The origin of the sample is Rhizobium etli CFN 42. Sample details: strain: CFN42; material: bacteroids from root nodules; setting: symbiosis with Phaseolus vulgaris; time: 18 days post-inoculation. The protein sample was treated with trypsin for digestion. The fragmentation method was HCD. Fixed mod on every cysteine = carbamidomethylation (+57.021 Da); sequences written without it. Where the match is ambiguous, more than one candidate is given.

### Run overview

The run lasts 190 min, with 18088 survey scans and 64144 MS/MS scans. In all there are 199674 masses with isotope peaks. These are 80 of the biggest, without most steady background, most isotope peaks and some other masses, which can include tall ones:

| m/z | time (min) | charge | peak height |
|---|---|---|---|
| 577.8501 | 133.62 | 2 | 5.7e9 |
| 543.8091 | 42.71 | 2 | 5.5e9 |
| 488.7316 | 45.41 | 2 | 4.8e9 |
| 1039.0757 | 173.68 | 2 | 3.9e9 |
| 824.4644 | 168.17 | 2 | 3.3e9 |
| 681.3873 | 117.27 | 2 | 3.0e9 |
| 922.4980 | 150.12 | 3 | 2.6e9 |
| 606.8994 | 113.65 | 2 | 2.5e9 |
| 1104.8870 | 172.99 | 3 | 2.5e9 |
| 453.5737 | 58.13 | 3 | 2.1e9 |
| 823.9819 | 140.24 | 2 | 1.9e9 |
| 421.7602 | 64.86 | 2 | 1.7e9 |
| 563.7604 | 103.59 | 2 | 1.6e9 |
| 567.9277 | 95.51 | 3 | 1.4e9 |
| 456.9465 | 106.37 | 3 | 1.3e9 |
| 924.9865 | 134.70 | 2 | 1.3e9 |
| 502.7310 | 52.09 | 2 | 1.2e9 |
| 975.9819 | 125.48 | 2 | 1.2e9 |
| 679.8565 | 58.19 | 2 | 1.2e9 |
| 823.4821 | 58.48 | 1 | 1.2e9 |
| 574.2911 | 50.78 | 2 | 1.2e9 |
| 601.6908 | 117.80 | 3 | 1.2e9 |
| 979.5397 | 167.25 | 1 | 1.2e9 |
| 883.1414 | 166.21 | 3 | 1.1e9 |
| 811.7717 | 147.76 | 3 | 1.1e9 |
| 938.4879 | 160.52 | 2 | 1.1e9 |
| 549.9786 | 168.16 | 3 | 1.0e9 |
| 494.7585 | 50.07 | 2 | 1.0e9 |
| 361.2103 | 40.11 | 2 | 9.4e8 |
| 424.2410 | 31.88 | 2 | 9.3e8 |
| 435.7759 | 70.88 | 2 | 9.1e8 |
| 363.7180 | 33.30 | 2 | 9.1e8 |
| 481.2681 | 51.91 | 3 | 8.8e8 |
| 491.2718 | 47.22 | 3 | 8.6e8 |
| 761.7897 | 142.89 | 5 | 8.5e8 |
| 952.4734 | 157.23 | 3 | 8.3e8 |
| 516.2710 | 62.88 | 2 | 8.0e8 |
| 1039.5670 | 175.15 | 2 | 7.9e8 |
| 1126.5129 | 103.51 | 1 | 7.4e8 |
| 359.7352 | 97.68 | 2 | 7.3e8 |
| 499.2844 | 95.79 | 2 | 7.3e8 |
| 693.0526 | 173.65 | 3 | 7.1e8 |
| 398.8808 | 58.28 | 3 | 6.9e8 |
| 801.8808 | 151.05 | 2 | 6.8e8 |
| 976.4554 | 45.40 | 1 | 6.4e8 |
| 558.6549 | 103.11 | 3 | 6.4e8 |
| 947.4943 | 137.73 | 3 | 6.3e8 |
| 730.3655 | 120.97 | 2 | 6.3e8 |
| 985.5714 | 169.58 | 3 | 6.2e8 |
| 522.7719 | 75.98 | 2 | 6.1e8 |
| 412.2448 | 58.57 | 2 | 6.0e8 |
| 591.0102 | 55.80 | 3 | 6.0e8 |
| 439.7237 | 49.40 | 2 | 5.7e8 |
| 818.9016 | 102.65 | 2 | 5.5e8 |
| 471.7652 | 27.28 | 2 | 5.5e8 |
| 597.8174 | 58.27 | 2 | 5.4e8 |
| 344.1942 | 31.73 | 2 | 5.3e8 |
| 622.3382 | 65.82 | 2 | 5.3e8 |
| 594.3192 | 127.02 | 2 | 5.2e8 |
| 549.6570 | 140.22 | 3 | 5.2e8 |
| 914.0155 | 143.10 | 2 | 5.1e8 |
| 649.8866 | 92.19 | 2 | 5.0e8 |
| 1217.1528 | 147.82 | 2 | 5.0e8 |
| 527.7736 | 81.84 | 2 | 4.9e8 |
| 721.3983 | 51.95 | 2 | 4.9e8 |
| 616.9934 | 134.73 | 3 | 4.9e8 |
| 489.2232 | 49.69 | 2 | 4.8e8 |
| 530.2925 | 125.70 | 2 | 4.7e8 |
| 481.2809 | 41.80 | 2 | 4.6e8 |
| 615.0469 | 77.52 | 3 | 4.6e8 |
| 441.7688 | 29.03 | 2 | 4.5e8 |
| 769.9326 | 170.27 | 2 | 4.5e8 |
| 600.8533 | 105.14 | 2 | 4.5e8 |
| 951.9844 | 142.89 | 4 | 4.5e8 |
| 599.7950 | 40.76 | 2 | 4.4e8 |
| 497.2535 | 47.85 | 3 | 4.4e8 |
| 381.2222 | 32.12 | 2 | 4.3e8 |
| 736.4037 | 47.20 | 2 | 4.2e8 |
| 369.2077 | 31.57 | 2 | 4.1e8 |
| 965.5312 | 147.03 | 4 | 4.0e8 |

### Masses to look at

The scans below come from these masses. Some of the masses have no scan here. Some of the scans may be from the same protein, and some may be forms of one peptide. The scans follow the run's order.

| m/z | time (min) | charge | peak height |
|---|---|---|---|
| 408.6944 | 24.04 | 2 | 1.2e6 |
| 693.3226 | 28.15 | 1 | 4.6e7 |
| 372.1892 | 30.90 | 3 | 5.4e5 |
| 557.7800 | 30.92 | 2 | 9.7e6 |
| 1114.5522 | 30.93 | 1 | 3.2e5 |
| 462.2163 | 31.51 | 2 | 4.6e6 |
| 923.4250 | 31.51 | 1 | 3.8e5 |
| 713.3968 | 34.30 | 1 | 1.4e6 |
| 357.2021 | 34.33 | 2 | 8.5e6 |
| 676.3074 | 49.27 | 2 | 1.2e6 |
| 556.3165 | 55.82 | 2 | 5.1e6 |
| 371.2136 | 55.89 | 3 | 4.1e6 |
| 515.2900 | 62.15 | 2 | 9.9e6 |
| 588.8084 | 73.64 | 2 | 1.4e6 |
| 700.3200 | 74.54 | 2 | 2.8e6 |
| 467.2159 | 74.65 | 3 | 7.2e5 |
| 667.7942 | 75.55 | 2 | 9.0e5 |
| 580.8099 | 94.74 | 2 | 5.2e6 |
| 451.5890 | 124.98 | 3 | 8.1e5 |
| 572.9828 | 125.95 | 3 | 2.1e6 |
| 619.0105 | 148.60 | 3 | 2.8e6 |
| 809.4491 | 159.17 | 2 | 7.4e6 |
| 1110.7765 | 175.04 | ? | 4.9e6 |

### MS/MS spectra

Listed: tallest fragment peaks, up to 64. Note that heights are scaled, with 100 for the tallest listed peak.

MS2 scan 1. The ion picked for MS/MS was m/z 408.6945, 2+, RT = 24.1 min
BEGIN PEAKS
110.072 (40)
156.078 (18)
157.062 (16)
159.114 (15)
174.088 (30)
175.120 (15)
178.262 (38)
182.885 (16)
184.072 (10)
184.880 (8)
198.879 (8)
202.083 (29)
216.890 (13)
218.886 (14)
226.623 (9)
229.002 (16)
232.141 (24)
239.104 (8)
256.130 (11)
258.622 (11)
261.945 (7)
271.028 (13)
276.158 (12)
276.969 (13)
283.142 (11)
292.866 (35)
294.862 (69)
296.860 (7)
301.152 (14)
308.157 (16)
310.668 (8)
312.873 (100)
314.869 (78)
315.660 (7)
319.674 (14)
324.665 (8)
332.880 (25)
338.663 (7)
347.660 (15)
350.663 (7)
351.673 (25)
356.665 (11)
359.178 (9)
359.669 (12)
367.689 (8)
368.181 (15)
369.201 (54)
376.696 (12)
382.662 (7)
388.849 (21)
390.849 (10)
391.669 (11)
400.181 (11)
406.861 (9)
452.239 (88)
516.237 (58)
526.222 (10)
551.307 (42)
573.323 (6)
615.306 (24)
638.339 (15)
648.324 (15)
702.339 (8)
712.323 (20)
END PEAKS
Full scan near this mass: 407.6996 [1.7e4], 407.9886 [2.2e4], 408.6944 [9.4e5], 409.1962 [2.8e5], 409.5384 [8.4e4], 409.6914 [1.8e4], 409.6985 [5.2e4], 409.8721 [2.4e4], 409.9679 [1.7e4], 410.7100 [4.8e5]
First choice: NSVM(ox)HGR [0.99]
Peak assignments:
  452.239 y(4)-64
  516.237 y(4)
  369.201 y(3)
  551.307 y(5)-64
  110.072 Imm-H
  174.088 a(2)
  202.083 b(2)
  351.673 y(6)(2+)
  232.141 y(2)
  615.306 y(5)
  308.157 y(5)(2+)
  175.120 y(1)
  638.339 y(6)-64
  319.674 y(6)-64(2+)
  301.152 b(3)
  276.158 y(5)-64(2+)
  376.696 precursor-64(2+)
  400.181 precursor-17(2+)
  283.142 b(3)-18
  258.622 y(4)(2+)
  184.072 b(2)-18
  226.623 y(4)-64(2+)
  702.339 y(6)

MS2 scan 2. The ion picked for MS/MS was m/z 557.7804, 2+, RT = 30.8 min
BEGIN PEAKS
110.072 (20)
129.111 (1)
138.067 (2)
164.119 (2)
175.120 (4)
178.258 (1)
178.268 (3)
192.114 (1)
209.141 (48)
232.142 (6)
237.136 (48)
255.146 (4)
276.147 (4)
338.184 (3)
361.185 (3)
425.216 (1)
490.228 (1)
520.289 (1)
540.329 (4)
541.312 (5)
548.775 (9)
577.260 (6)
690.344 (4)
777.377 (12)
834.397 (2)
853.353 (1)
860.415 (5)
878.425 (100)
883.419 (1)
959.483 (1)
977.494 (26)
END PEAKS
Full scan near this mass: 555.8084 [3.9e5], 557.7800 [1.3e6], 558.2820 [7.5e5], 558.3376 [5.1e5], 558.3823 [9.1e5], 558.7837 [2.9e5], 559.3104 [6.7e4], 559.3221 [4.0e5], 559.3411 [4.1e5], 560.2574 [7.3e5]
First choice: HVTSLSEEGR [0.99]
Peak assignments:
  878.425 y(8)
  209.141 a(2)
  237.136 b(2)
  977.494 y(9)
  110.072 Imm-H
  777.377 y(7)
  548.775 precursor-18(2+)
  577.260 y(5)
  232.142 y(2)
  860.415 y(8)-18
  175.120 y(1)
  690.344 y(6)
  361.185 y(3)
  338.184 b(3)
  883.419 b(8)
  959.483 y(9)-18
  520.289 b(5)-18
  490.228 y(4)
  425.216 b(4)

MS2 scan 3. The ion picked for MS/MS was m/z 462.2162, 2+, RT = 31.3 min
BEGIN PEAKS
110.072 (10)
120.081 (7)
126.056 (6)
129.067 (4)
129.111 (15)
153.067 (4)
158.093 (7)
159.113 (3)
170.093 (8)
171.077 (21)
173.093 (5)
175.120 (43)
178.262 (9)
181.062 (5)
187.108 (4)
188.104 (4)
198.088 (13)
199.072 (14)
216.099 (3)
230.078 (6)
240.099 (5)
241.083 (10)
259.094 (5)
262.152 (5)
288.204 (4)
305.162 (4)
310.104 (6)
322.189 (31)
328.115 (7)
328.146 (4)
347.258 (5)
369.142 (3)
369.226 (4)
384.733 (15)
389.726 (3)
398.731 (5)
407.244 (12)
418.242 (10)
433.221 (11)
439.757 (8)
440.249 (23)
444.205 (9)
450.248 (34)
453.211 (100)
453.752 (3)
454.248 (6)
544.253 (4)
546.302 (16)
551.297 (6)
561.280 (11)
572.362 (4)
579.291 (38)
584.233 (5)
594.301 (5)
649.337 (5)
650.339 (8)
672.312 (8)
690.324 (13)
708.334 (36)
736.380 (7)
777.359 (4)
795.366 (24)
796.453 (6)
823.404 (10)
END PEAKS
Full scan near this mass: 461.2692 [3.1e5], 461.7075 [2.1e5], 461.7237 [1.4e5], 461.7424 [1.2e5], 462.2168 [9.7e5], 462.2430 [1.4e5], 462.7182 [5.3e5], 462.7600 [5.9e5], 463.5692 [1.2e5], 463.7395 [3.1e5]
First choice: QSEEQFR [0.99]
Peak assignments:
  453.211 precursor-18(2+)
  175.120 y(1)
  579.291 y(4)
  708.334 y(5)
  450.248 y(3)
  322.189 y(2)
  795.366 y(6)
  199.072 b(2)-17
  690.324 y(5)-18
  198.088 b(2)-18
  561.280 y(4)-18
  433.221 y(3)-17
  241.083 int EE-18
  120.081 Imm-F
  328.115 b(3)-17
  158.093 y(1)-17
  584.233 b(5)-18
  259.094 int EE
  305.162 y(2)-17
  188.104 a(2)
  777.359 y(6)-18
  216.099 b(2)

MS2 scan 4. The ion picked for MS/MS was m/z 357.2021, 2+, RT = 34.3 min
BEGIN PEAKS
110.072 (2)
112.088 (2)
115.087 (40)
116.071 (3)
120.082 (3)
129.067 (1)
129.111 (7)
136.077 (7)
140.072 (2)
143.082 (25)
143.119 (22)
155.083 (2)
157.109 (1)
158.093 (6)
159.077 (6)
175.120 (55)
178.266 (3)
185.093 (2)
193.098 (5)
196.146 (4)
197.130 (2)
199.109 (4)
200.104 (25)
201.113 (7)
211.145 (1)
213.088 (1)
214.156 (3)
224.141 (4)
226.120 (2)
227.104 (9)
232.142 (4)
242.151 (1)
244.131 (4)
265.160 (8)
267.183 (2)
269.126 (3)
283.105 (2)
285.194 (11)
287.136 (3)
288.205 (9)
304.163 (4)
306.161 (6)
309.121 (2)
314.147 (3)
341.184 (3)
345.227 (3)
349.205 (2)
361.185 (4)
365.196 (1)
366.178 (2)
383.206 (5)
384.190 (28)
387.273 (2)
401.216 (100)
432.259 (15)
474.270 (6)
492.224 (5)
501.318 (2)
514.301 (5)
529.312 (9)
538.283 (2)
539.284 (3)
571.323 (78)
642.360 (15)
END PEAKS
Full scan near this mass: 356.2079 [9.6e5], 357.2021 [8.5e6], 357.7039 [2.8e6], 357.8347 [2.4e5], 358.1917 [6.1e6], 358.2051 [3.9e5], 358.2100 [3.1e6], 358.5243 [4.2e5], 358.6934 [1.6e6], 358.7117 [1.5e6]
First choice: AAGIPER [0.99]
Peak assignments:
  401.216 y(3)
  571.323 y(5)
  175.120 y(1)
  115.087 a(2)
  384.190 y(3)-17
  143.082 b(2)
  200.104 b(3)
  642.360 y(6)
  227.104 int PE
  158.093 y(1)-17
  383.206 y(3)-18
  514.301 y(4)
  304.163 y(2)
  199.109 int PE-28
  287.136 y(2)-17
  539.284 b(6)
  112.088 Imm-R-17
  242.151 int AGI
  129.067 int AG
  157.109 y(1)-18
  211.145 int IP

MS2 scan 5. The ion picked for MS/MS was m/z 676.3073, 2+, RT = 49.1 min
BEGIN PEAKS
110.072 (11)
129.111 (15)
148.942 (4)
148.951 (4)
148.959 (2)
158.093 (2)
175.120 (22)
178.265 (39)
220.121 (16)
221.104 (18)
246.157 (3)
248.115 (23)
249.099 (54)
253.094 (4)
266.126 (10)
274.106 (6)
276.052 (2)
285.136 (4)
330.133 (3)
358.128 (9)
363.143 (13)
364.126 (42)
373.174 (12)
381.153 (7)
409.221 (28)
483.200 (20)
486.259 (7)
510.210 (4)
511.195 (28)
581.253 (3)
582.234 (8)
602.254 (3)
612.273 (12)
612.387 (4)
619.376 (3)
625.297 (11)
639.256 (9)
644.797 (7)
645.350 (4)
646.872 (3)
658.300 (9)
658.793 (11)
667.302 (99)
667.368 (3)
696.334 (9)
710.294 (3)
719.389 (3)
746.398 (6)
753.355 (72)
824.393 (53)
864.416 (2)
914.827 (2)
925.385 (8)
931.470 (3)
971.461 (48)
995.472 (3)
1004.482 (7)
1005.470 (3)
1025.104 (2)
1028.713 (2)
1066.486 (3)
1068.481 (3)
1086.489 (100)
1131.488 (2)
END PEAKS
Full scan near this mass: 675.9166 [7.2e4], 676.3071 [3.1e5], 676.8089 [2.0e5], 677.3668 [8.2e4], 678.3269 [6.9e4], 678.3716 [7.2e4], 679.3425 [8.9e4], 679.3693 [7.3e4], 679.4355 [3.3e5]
First choice: QHDFAGATDAYR [0.99]
Peak assignments:
  1086.489 y(10)
  667.302 precursor-18(2+)
  753.355 y(7)
  249.099 b(2)-17
  824.393 y(8)
  971.461 y(9)
  364.126 b(3)-17
  511.195 b(4)-17
  409.221 y(3)
  248.115 b(2)-18
  175.120 y(1)
  363.143 b(3)-18
  612.273 y(11)(2+)
  625.297 y(5)
  110.072 Imm-H
  266.126 b(2)
  696.334 y(6)
  639.256 b(6)-17
  582.234 b(5)-17
  925.385 b(9)-18
  381.153 b(3)
  510.210 b(4)-18
  253.094 int HD
  710.294 b(7)-17
  581.253 b(5)-18
  1068.481 y(10)-18
  158.093 y(1)-17

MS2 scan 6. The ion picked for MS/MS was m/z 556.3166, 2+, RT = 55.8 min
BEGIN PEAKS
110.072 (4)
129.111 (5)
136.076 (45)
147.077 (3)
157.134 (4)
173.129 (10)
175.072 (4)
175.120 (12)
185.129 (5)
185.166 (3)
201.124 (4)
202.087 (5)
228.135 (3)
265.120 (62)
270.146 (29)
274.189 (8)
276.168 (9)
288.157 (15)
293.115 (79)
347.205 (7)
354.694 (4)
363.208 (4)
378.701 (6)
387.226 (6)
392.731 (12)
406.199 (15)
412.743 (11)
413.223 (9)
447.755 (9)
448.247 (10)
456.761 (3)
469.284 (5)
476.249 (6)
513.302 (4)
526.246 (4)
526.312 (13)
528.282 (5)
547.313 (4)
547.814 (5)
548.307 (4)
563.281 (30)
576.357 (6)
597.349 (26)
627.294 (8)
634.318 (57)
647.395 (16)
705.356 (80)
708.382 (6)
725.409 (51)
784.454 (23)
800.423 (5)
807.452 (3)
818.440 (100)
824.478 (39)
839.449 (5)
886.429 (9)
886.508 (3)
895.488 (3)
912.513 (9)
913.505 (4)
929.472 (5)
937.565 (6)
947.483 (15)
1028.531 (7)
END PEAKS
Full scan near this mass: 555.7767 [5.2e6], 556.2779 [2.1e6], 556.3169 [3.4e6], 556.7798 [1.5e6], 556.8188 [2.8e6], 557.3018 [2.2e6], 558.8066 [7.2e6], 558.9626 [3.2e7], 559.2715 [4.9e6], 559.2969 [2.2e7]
First choice: SSIVQALHTR [0.99]
Peak assignments:
  725.409 y(6)
  824.478 y(7)
  270.146 b(3)-18
  597.349 y(5)
  288.157 b(3)
  526.312 y(4)
  175.120 y(1)
  412.743 y(7)(2+)
  413.223 y(3)
  276.168 y(2)
  387.226 b(4)
  937.565 y(8)
  708.382 y(6)-17
  469.284 y(8)(2+)
  547.814 precursor-18(2+) 13C
  354.694 y(6)-17(2+)
  110.072 Imm-H
  175.072 b(2)
  547.313 precursor-18(2+)
  363.208 y(6)(2+)
  807.452 y(7)-17
  147.077 a(2)
Probable second peptide in the scan: YELAASEATR [z=2] - b(2) 293.115, y(3) 347.205, b(3) 406.199, y(4) 476.249, y(5) 563.281, y(6) 634.318, y(7) 705.356, y(8) 818.440, y(9) 947.483

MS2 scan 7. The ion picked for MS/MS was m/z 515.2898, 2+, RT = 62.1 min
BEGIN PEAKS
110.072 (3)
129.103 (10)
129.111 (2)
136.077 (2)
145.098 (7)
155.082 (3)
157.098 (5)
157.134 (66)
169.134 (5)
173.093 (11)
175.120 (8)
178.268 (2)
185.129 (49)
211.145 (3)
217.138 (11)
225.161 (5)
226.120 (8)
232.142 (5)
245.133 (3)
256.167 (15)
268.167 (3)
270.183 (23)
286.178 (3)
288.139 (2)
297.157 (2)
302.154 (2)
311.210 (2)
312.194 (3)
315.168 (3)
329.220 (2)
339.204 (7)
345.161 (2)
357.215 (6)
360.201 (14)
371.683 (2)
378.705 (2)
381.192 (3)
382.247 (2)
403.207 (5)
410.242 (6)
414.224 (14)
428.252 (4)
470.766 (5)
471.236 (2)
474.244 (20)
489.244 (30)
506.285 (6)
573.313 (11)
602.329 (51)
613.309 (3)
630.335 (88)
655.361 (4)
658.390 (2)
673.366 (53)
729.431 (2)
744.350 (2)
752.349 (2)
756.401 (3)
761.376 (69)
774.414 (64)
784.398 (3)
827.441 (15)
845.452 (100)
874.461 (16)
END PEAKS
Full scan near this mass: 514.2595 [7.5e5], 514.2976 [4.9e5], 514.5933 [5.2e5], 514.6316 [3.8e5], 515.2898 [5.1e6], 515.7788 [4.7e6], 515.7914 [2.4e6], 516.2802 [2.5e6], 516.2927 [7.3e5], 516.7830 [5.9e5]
First choice: ALATALEQGR [0.99]
Peak assignments:
  845.452 y(8)
  157.134 a(2)
  774.414 y(7)
  673.366 y(6)
  602.329 y(5)
  185.129 b(2)
  489.244 y(4)
  256.167 b(3)
  827.441 y(8)-18
  360.201 y(3)
  414.224 y(8)-18(2+)
  173.093 int AT
  175.120 y(1)
  339.204 b(4)-18
  145.098 int AT-28
  410.242 b(5)-18
  506.285 precursor-18(2+)
  357.215 b(4)
  470.766 y(9)-18(2+)
  232.142 y(2)
  655.361 y(6)-18
  428.252 b(5)
  155.082 int AT-18
  286.178 int LAT
  268.167 int LAT-18
  756.401 y(7)-18
  378.705 y(7)-18(2+)
  471.236 y(4)-18
  329.220 a(4)
Probable second peptide in the scan: GVIMGVANNR [z=2] - b(2) 157.098, b(3) 270.183, y(3) 403.207, y(4) 474.244, y(5) 573.313, y(6) 630.335, y(7) 761.376, y(8) 874.461

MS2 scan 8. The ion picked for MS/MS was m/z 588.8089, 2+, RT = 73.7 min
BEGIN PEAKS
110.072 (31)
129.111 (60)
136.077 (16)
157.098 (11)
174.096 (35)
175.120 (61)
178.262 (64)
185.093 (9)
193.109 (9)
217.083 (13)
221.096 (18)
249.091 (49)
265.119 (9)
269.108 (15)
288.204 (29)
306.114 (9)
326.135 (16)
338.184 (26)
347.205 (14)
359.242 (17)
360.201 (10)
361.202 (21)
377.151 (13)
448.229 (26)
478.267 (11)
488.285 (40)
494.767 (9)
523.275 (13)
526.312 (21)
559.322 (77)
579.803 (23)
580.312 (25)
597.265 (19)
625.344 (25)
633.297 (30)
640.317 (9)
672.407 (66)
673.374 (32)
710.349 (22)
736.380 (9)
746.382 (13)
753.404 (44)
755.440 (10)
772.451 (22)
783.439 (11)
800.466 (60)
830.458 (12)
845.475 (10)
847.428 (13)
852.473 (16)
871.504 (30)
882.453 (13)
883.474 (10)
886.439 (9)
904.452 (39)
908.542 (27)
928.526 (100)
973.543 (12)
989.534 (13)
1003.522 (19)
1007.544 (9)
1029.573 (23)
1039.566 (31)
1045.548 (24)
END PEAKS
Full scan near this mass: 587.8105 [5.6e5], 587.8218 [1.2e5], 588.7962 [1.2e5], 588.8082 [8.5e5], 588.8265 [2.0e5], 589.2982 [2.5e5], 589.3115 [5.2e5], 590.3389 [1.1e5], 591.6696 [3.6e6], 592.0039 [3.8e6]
First choice: M(ox)TGAQLAEAIR [0.99]
Peak assignments:
  928.526 y(9)
  559.322 y(5)
  672.407 y(6)
  175.120 y(1)
  800.466 y(7)
  249.091 b(2)
  488.285 y(4)
  871.504 y(8)
  288.204 y(2)
  579.803 precursor-18(2+)
  1029.573 y(10)
  221.096 a(2)
  359.242 y(3)
  377.151 b(4)
  783.439 y(7)-17
  185.093 b(2)-64
  306.114 b(3)

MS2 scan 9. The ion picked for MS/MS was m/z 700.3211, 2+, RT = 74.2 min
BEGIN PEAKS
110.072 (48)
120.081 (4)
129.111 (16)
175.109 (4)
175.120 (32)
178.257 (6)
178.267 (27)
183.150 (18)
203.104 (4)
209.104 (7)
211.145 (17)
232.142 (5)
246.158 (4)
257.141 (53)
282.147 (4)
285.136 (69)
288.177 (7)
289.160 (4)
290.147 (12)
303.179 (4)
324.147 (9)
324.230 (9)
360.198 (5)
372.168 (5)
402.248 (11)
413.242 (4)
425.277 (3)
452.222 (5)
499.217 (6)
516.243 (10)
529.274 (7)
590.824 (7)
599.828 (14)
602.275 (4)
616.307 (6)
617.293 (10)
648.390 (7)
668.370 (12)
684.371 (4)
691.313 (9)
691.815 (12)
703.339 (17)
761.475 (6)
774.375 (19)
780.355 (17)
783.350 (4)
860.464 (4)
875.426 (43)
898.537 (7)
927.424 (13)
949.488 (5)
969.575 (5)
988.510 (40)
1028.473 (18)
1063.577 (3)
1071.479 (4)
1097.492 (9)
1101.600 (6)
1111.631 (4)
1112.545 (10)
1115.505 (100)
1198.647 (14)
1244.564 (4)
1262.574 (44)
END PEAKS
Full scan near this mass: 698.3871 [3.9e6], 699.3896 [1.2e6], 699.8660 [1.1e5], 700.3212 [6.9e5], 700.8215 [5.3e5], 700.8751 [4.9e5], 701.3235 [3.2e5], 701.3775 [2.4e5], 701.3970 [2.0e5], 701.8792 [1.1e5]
First choice: HFSTFYTPEDR [0.99]
Peak assignments:
  1115.505 y(9)
  285.136 b(2)
  257.141 a(2)
  110.072 Imm-H
  1262.574 y(10)
  175.120 y(1)
  1028.473 y(8)
  780.355 y(6)
  927.424 y(7)
  691.815 precursor-18(2+) 13C
  290.147 y(2)
  617.293 y(5)
  516.243 y(4)
  691.313 precursor-18(2+)
  1097.492 y(9)-18
  499.217 y(4)-17
  372.168 b(3)
  120.081 Imm-F
  1244.564 y(10)-18
  783.350 b(6)
  602.275 b(5)-18

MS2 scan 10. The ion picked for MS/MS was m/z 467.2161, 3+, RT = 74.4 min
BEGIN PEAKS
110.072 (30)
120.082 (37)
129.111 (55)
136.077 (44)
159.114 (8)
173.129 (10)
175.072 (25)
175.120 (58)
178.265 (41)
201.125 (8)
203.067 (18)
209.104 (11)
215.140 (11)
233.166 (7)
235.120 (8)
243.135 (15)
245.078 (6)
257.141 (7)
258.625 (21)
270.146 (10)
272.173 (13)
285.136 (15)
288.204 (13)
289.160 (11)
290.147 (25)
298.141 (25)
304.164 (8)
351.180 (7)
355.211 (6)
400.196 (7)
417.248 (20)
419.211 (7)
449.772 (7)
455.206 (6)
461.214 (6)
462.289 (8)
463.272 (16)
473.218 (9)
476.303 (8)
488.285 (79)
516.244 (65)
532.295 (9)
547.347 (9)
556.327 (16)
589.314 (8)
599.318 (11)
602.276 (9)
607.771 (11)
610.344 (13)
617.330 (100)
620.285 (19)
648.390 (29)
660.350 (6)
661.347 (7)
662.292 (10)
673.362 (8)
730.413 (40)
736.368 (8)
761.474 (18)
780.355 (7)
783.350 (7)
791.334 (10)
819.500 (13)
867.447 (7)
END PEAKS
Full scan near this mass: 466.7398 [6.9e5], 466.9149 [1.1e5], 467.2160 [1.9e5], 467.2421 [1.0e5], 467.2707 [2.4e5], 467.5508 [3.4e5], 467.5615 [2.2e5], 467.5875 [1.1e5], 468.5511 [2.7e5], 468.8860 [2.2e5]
Same neutral mass as scan 9, in a different charge state and at about the same time. Recurring here: scan 9's b(2), b(6), y(1), y(2), y(4) and y(6).
First choice: HFSTFYTPEDR [0.99]
Peak assignments:
  516.244 y(4)
  175.120 y(1)
  136.077 Imm-Y
  120.082 Imm-F
  110.072 Imm-H
  290.147 y(2)
  258.625 y(4)(2+)
  620.285 b(5)
  285.136 b(2)
  602.276 b(5)-18
  473.218 b(4)
  783.350 b(6)
  257.141 a(2)
  780.355 y(6)
  455.206 b(4)-18
  461.214 precursor-18(3+)
Probable second peptide in the scan: DSLEALER [z=2] - b(2) 203.067, y(2) 304.164, y(3) 417.248, y(4) 488.285, y(5) 617.330, y(6) 730.413

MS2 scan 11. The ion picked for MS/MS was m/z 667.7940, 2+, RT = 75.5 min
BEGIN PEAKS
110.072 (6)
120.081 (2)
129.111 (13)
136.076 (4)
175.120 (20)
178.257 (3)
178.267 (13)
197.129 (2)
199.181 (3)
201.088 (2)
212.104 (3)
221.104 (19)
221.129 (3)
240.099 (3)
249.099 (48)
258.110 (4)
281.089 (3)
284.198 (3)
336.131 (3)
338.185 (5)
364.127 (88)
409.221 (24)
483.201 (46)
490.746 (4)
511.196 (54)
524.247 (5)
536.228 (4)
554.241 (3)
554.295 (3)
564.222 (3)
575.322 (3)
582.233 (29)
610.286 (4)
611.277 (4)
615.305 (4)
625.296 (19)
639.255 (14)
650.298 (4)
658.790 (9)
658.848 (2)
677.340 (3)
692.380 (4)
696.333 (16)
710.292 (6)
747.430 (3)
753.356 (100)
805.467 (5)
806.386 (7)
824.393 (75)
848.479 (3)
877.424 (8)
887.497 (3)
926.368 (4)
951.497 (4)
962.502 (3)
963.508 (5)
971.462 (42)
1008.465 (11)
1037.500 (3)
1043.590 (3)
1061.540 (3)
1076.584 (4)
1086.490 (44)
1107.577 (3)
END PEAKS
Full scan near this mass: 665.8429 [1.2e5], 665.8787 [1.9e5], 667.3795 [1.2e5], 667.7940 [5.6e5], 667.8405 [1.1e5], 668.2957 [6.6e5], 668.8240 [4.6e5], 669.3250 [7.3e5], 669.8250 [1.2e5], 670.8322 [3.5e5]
Compared with scan 5, the neutral mass is about 17.03 Da lighter. The peaks in common include that scan's y(1), y(3), y(5), y(6), y(7), y(8), y(9) and y(10). Shifted by that mass: that scan's b(2) to 249.099, b(3) to 364.127.
First choice: (pyro)-QHDFAGATDAYR [0.99]
Peak assignments:
  753.356 y(7)
  364.127 b(3)
  824.393 y(8)
  511.196 b(4)
  249.099 b(2)
  483.201 a(4)
  1086.490 y(10)
  971.462 y(9)
  582.233 b(5)
  409.221 y(3)
  175.120 y(1)
  625.296 y(5)
  221.104 a(2)
  696.333 y(6)
  639.255 b(6)
  658.790 precursor-18(2+)
  806.386 y(8)-18
  110.072 Imm-H
  710.292 b(7)
  524.247 y(4)
  338.185 y(2)
  136.076 Imm-Y
  926.368 b(9)
  564.222 b(5)-18
  336.131 a(3)
  554.241 a(5)
  120.081 Imm-F

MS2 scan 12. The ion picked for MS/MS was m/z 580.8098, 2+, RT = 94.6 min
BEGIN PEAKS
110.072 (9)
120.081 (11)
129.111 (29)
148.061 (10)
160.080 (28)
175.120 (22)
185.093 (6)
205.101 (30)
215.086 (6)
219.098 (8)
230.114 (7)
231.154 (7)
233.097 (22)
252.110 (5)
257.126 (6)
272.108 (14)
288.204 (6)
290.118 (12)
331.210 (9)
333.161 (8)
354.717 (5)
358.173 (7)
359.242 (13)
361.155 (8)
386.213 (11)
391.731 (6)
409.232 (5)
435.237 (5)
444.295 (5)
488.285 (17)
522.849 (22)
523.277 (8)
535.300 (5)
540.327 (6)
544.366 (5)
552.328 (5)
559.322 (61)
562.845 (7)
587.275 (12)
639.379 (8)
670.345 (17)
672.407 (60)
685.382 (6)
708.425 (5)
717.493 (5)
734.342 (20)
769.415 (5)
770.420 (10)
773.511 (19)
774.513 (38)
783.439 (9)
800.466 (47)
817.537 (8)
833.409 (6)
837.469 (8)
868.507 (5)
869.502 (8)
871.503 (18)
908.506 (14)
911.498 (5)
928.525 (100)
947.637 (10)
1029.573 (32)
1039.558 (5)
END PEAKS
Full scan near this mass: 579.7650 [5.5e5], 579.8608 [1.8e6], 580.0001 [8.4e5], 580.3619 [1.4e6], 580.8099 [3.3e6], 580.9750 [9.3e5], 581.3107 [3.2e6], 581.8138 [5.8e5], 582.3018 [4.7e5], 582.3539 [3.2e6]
Against scan 8, the neutral mass is about 16.00 Da lighter. The peaks in common include that scan's y(3), y(4), y(5), y(6), y(7), y(8), y(9) and y(10). Moved by the same mass: scan 8's b(2) to 233.097, b(3) to 290.118, b(4) to 361.155.
First choice: MTGAQLAEAIR [0.99]
Peak assignments:
  928.525 y(9)
  559.322 y(5)
  672.407 y(6)
  800.466 y(7)
  1029.573 y(10)
  205.101 a(2)
  175.120 y(1)
  233.097 b(2)
  871.503 y(8)
  488.285 y(4)
  272.108 b(3)-18
  359.242 y(3)
  290.118 b(3)
  783.439 y(7)-17
  333.161 a(4)
  361.155 b(4)
  230.114 int TGA
  358.173 int TGAQ
  215.086 b(2)-18
  288.204 y(2)
  257.126 int GAQ
  391.731 y(7)-18(2+)
  911.498 y(9)-17

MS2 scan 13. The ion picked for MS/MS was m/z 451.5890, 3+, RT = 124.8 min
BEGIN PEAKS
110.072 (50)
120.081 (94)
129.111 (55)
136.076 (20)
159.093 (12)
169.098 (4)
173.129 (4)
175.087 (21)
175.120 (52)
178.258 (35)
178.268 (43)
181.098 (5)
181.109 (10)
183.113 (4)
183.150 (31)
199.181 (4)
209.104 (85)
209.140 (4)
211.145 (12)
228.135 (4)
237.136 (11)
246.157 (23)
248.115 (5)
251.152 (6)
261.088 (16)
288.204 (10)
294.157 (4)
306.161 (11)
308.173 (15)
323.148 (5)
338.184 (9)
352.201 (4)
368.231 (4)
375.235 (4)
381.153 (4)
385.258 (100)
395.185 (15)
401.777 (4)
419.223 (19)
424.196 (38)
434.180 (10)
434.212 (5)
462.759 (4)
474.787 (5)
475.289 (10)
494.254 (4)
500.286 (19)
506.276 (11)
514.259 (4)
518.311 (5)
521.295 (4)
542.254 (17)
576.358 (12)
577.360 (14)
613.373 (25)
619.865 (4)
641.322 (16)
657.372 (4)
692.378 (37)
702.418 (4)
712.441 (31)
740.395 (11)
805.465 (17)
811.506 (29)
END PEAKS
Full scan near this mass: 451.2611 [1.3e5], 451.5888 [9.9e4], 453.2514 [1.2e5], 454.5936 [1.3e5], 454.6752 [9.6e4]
First choice: FWAHVVIDPIR [0.99]
Peak assignments:
  385.258 y(3)
  120.081 Imm-F
  209.104 int AH
  175.120 y(1)
  110.072 Imm-H
  183.150 int PI-28
  712.441 y(6)
  811.506 y(7)
  613.373 y(5)
  500.286 y(4)
  542.254 b(4)
  641.322 b(5)
  395.185 int WAH
  308.173 int AHV
  159.093 Imm-W
  211.145 int PI
  306.161 a(2)
  740.395 b(6)
  237.136 int HV
  181.109 int AH-28
  288.204 y(2)
  474.787 y(8)(2+)
  494.254 int WAHV
  514.259 a(4)
  368.231 y(3)-17
  209.140 int HV-28

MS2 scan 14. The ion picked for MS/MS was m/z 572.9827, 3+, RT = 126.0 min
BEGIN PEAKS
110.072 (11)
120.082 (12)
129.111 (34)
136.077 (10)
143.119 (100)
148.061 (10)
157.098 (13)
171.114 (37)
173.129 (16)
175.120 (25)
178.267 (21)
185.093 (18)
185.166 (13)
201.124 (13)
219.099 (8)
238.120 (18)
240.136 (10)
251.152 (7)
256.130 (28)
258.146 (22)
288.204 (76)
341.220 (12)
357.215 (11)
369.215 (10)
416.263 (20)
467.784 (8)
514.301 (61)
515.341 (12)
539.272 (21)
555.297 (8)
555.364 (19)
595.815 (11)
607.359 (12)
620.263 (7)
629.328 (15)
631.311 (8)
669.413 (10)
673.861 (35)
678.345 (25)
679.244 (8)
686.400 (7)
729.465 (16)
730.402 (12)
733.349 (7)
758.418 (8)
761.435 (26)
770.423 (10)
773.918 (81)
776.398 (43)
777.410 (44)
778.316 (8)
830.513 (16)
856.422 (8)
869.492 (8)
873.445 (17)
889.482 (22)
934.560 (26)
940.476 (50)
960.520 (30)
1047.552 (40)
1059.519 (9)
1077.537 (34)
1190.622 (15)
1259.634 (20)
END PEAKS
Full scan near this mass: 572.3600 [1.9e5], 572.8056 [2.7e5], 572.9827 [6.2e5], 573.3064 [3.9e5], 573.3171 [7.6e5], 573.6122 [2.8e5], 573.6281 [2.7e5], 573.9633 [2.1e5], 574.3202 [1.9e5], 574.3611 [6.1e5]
First choice: AVSLGVLHYVSSTDIR [0.99]
Peak assignments:
  143.119 a(2)
  773.918 y(14)(2+)
  288.204 y(2)
  940.476 y(8)
  777.410 y(7)
  171.114 b(2)
  673.861 y(12)(2+)
  1077.537 y(9)
  678.345 y(6)
  175.120 y(1)
  258.146 b(3)
  539.272 y(9)(2+)
  173.129 int SL-28
  1190.622 y(10)
  157.098 int GV
  201.124 int SL
  730.402 y(13)(2+)
  595.815 y(10)(2+)
  110.072 Imm-H
  357.215 int VSLG
  240.136 b(3)-18
  136.077 Imm-Y
  1059.519 y(9)-18
  251.152 int LH

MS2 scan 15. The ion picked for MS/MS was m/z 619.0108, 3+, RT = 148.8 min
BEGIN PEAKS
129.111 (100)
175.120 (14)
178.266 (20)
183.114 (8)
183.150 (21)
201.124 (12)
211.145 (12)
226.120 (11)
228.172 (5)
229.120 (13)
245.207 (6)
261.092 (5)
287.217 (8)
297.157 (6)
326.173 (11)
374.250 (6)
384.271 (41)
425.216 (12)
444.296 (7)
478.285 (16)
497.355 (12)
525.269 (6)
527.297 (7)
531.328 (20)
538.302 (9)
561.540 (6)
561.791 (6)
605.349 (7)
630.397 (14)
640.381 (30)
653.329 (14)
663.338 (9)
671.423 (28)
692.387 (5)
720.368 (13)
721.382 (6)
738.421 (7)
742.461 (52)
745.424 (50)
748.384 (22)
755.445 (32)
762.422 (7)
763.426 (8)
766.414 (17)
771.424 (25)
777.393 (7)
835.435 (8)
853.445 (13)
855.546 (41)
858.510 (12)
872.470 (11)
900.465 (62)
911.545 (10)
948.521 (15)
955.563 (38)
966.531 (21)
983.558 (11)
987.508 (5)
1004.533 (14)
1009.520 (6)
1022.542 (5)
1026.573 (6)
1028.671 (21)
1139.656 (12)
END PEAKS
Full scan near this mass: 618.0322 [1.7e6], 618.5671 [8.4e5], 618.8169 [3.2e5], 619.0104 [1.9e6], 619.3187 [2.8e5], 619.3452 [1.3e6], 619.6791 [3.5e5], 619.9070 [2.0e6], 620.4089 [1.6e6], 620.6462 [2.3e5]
First choice: RQELLMEPIDVSGLVR [0.99]
Peak assignments:
  900.465 b(7)
  745.424 y(7)
  955.563 y(9)
  640.381 b(5)
  771.424 b(6)
  531.328 y(5)
  478.285 y(9)(2+)
  630.397 y(6)
  175.120 y(1)
  858.510 y(8)
  326.173 int PID
  872.470 a(7)
  527.297 b(4)
  444.296 y(4)

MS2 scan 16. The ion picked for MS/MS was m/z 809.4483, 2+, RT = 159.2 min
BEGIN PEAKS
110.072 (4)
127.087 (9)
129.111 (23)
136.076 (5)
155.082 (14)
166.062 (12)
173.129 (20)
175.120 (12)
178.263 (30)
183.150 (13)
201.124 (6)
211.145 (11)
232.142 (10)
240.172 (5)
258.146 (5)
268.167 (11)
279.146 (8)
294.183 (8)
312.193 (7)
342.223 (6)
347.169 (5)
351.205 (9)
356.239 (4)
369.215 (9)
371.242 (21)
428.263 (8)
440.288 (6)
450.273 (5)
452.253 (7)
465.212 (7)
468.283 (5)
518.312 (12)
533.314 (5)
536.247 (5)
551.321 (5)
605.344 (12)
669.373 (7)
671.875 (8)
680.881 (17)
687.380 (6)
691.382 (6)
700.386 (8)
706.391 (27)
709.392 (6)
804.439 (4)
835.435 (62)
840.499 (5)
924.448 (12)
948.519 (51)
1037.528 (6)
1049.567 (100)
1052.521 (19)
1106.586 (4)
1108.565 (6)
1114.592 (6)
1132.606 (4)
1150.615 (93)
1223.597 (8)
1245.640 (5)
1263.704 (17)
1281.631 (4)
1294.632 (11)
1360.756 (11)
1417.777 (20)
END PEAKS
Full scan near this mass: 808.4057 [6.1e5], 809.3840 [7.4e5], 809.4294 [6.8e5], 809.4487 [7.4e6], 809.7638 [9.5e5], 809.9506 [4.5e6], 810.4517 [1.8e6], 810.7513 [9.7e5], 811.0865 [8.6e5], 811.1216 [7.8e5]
First choice: SLGPLTTIETSFPVR [0.99]
Peak assignments:
  1049.567 y(9)
  1150.615 y(10)
  835.435 y(7)
  948.519 y(8)
  706.391 y(6)
  371.242 y(3)
  173.129 a(2)
  1417.777 y(13)
  1263.704 y(11)
  680.881 y(12)(2+)
  155.082 int GP
  183.150 int PL-28
  175.120 y(1)
  518.312 y(4)
  605.344 y(5)
  1360.756 y(12)
  268.167 int LGP
  211.145 int PL
  127.087 int GP-28
  369.215 int GPLT
  671.875 y(12)-18(2+)
  294.183 int PLT-18
  700.386 y(13)-18(2+)
  312.193 int PLT
  709.392 y(13)(2+)
  201.124 b(2)
  440.288 a(5)
  450.273 b(5)-18
  258.146 b(3)
  551.321 b(6)-18
  468.283 b(5)
  1132.606 y(10)-18

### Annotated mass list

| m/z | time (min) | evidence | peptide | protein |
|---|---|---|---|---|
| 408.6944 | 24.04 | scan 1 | NSVM(ox)HGR | Hypothetical conserved protein (Q2K0H8) |
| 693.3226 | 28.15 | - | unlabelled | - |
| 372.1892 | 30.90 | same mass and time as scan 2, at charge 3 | HVTSLSEEGR | histidine kinase (Q2K017) |
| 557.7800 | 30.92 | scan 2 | HVTSLSEEGR | histidine kinase (Q2K017) |
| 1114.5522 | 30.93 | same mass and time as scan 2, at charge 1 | HVTSLSEEGR | histidine kinase (Q2K017) |
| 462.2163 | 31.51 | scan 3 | QSEEQFR | histidine kinase (Q2K017) |
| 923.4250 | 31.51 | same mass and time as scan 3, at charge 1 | QSEEQFR | histidine kinase (Q2K017) |
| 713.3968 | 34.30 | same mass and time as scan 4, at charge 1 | AAGIPER | histidine kinase (Q2K017) |
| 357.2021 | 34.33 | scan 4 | AAGIPER | histidine kinase (Q2K017) |
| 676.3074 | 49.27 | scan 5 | QHDFAGATDAYR | Hypothetical conserved protein (Q2K0H8) |
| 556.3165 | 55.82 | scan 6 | SSIVQALHTR | Hypothetical conserved protein (Q2K0H8) |
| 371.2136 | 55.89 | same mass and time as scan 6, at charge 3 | SSIVQALHTR | Hypothetical conserved protein (Q2K0H8) |
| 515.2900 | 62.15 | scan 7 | ALATALEQGR | histidine kinase (Q2K017) |
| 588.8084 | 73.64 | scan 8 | M(ox)TGAQLAEAIR | histidine kinase (Q2K017) |
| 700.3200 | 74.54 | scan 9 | HFSTFYTPEDR | histidine kinase (Q2K017) |
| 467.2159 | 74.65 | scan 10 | HFSTFYTPEDR | histidine kinase (Q2K017) |
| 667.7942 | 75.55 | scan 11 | (pyro)-QHDFAGATDAYR | Hypothetical conserved protein (Q2K0H8) |
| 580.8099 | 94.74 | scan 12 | MTGAQLAEAIR | histidine kinase (Q2K017) |
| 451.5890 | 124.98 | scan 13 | FWAHVVIDPIR | histidine kinase (Q2K017) |
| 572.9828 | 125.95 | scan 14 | AVSLGVLHYVSSTDIR | Hypothetical conserved protein (Q2K0H8) |
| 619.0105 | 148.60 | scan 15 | RQELLMEPIDVSGLVR | histidine kinase (Q2K017) |
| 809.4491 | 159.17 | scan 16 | SLGPLTTIETSFPVR | histidine kinase (Q2K017) |
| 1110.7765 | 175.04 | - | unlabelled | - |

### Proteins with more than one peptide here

- Scans 1, 5, 6, 11 and 14: 4 peptides of Hypothetical conserved protein (RHE_PE00189, Q2K0H8). These scans cover residues 137-143, 465-480, 616-627 and 768-777 of its 878 residues.
- Scans 2, 3, 4, 7, 8, 9, 10, 12, 13, 15 and 16: 9 peptides of histidine kinase (RHE_PE00024, Q2K017). These scans cover residues 7-16, 71-87, 102-112, 140-146, 188-198, 344-359, 368-382 and 585-595 of its 645 residues.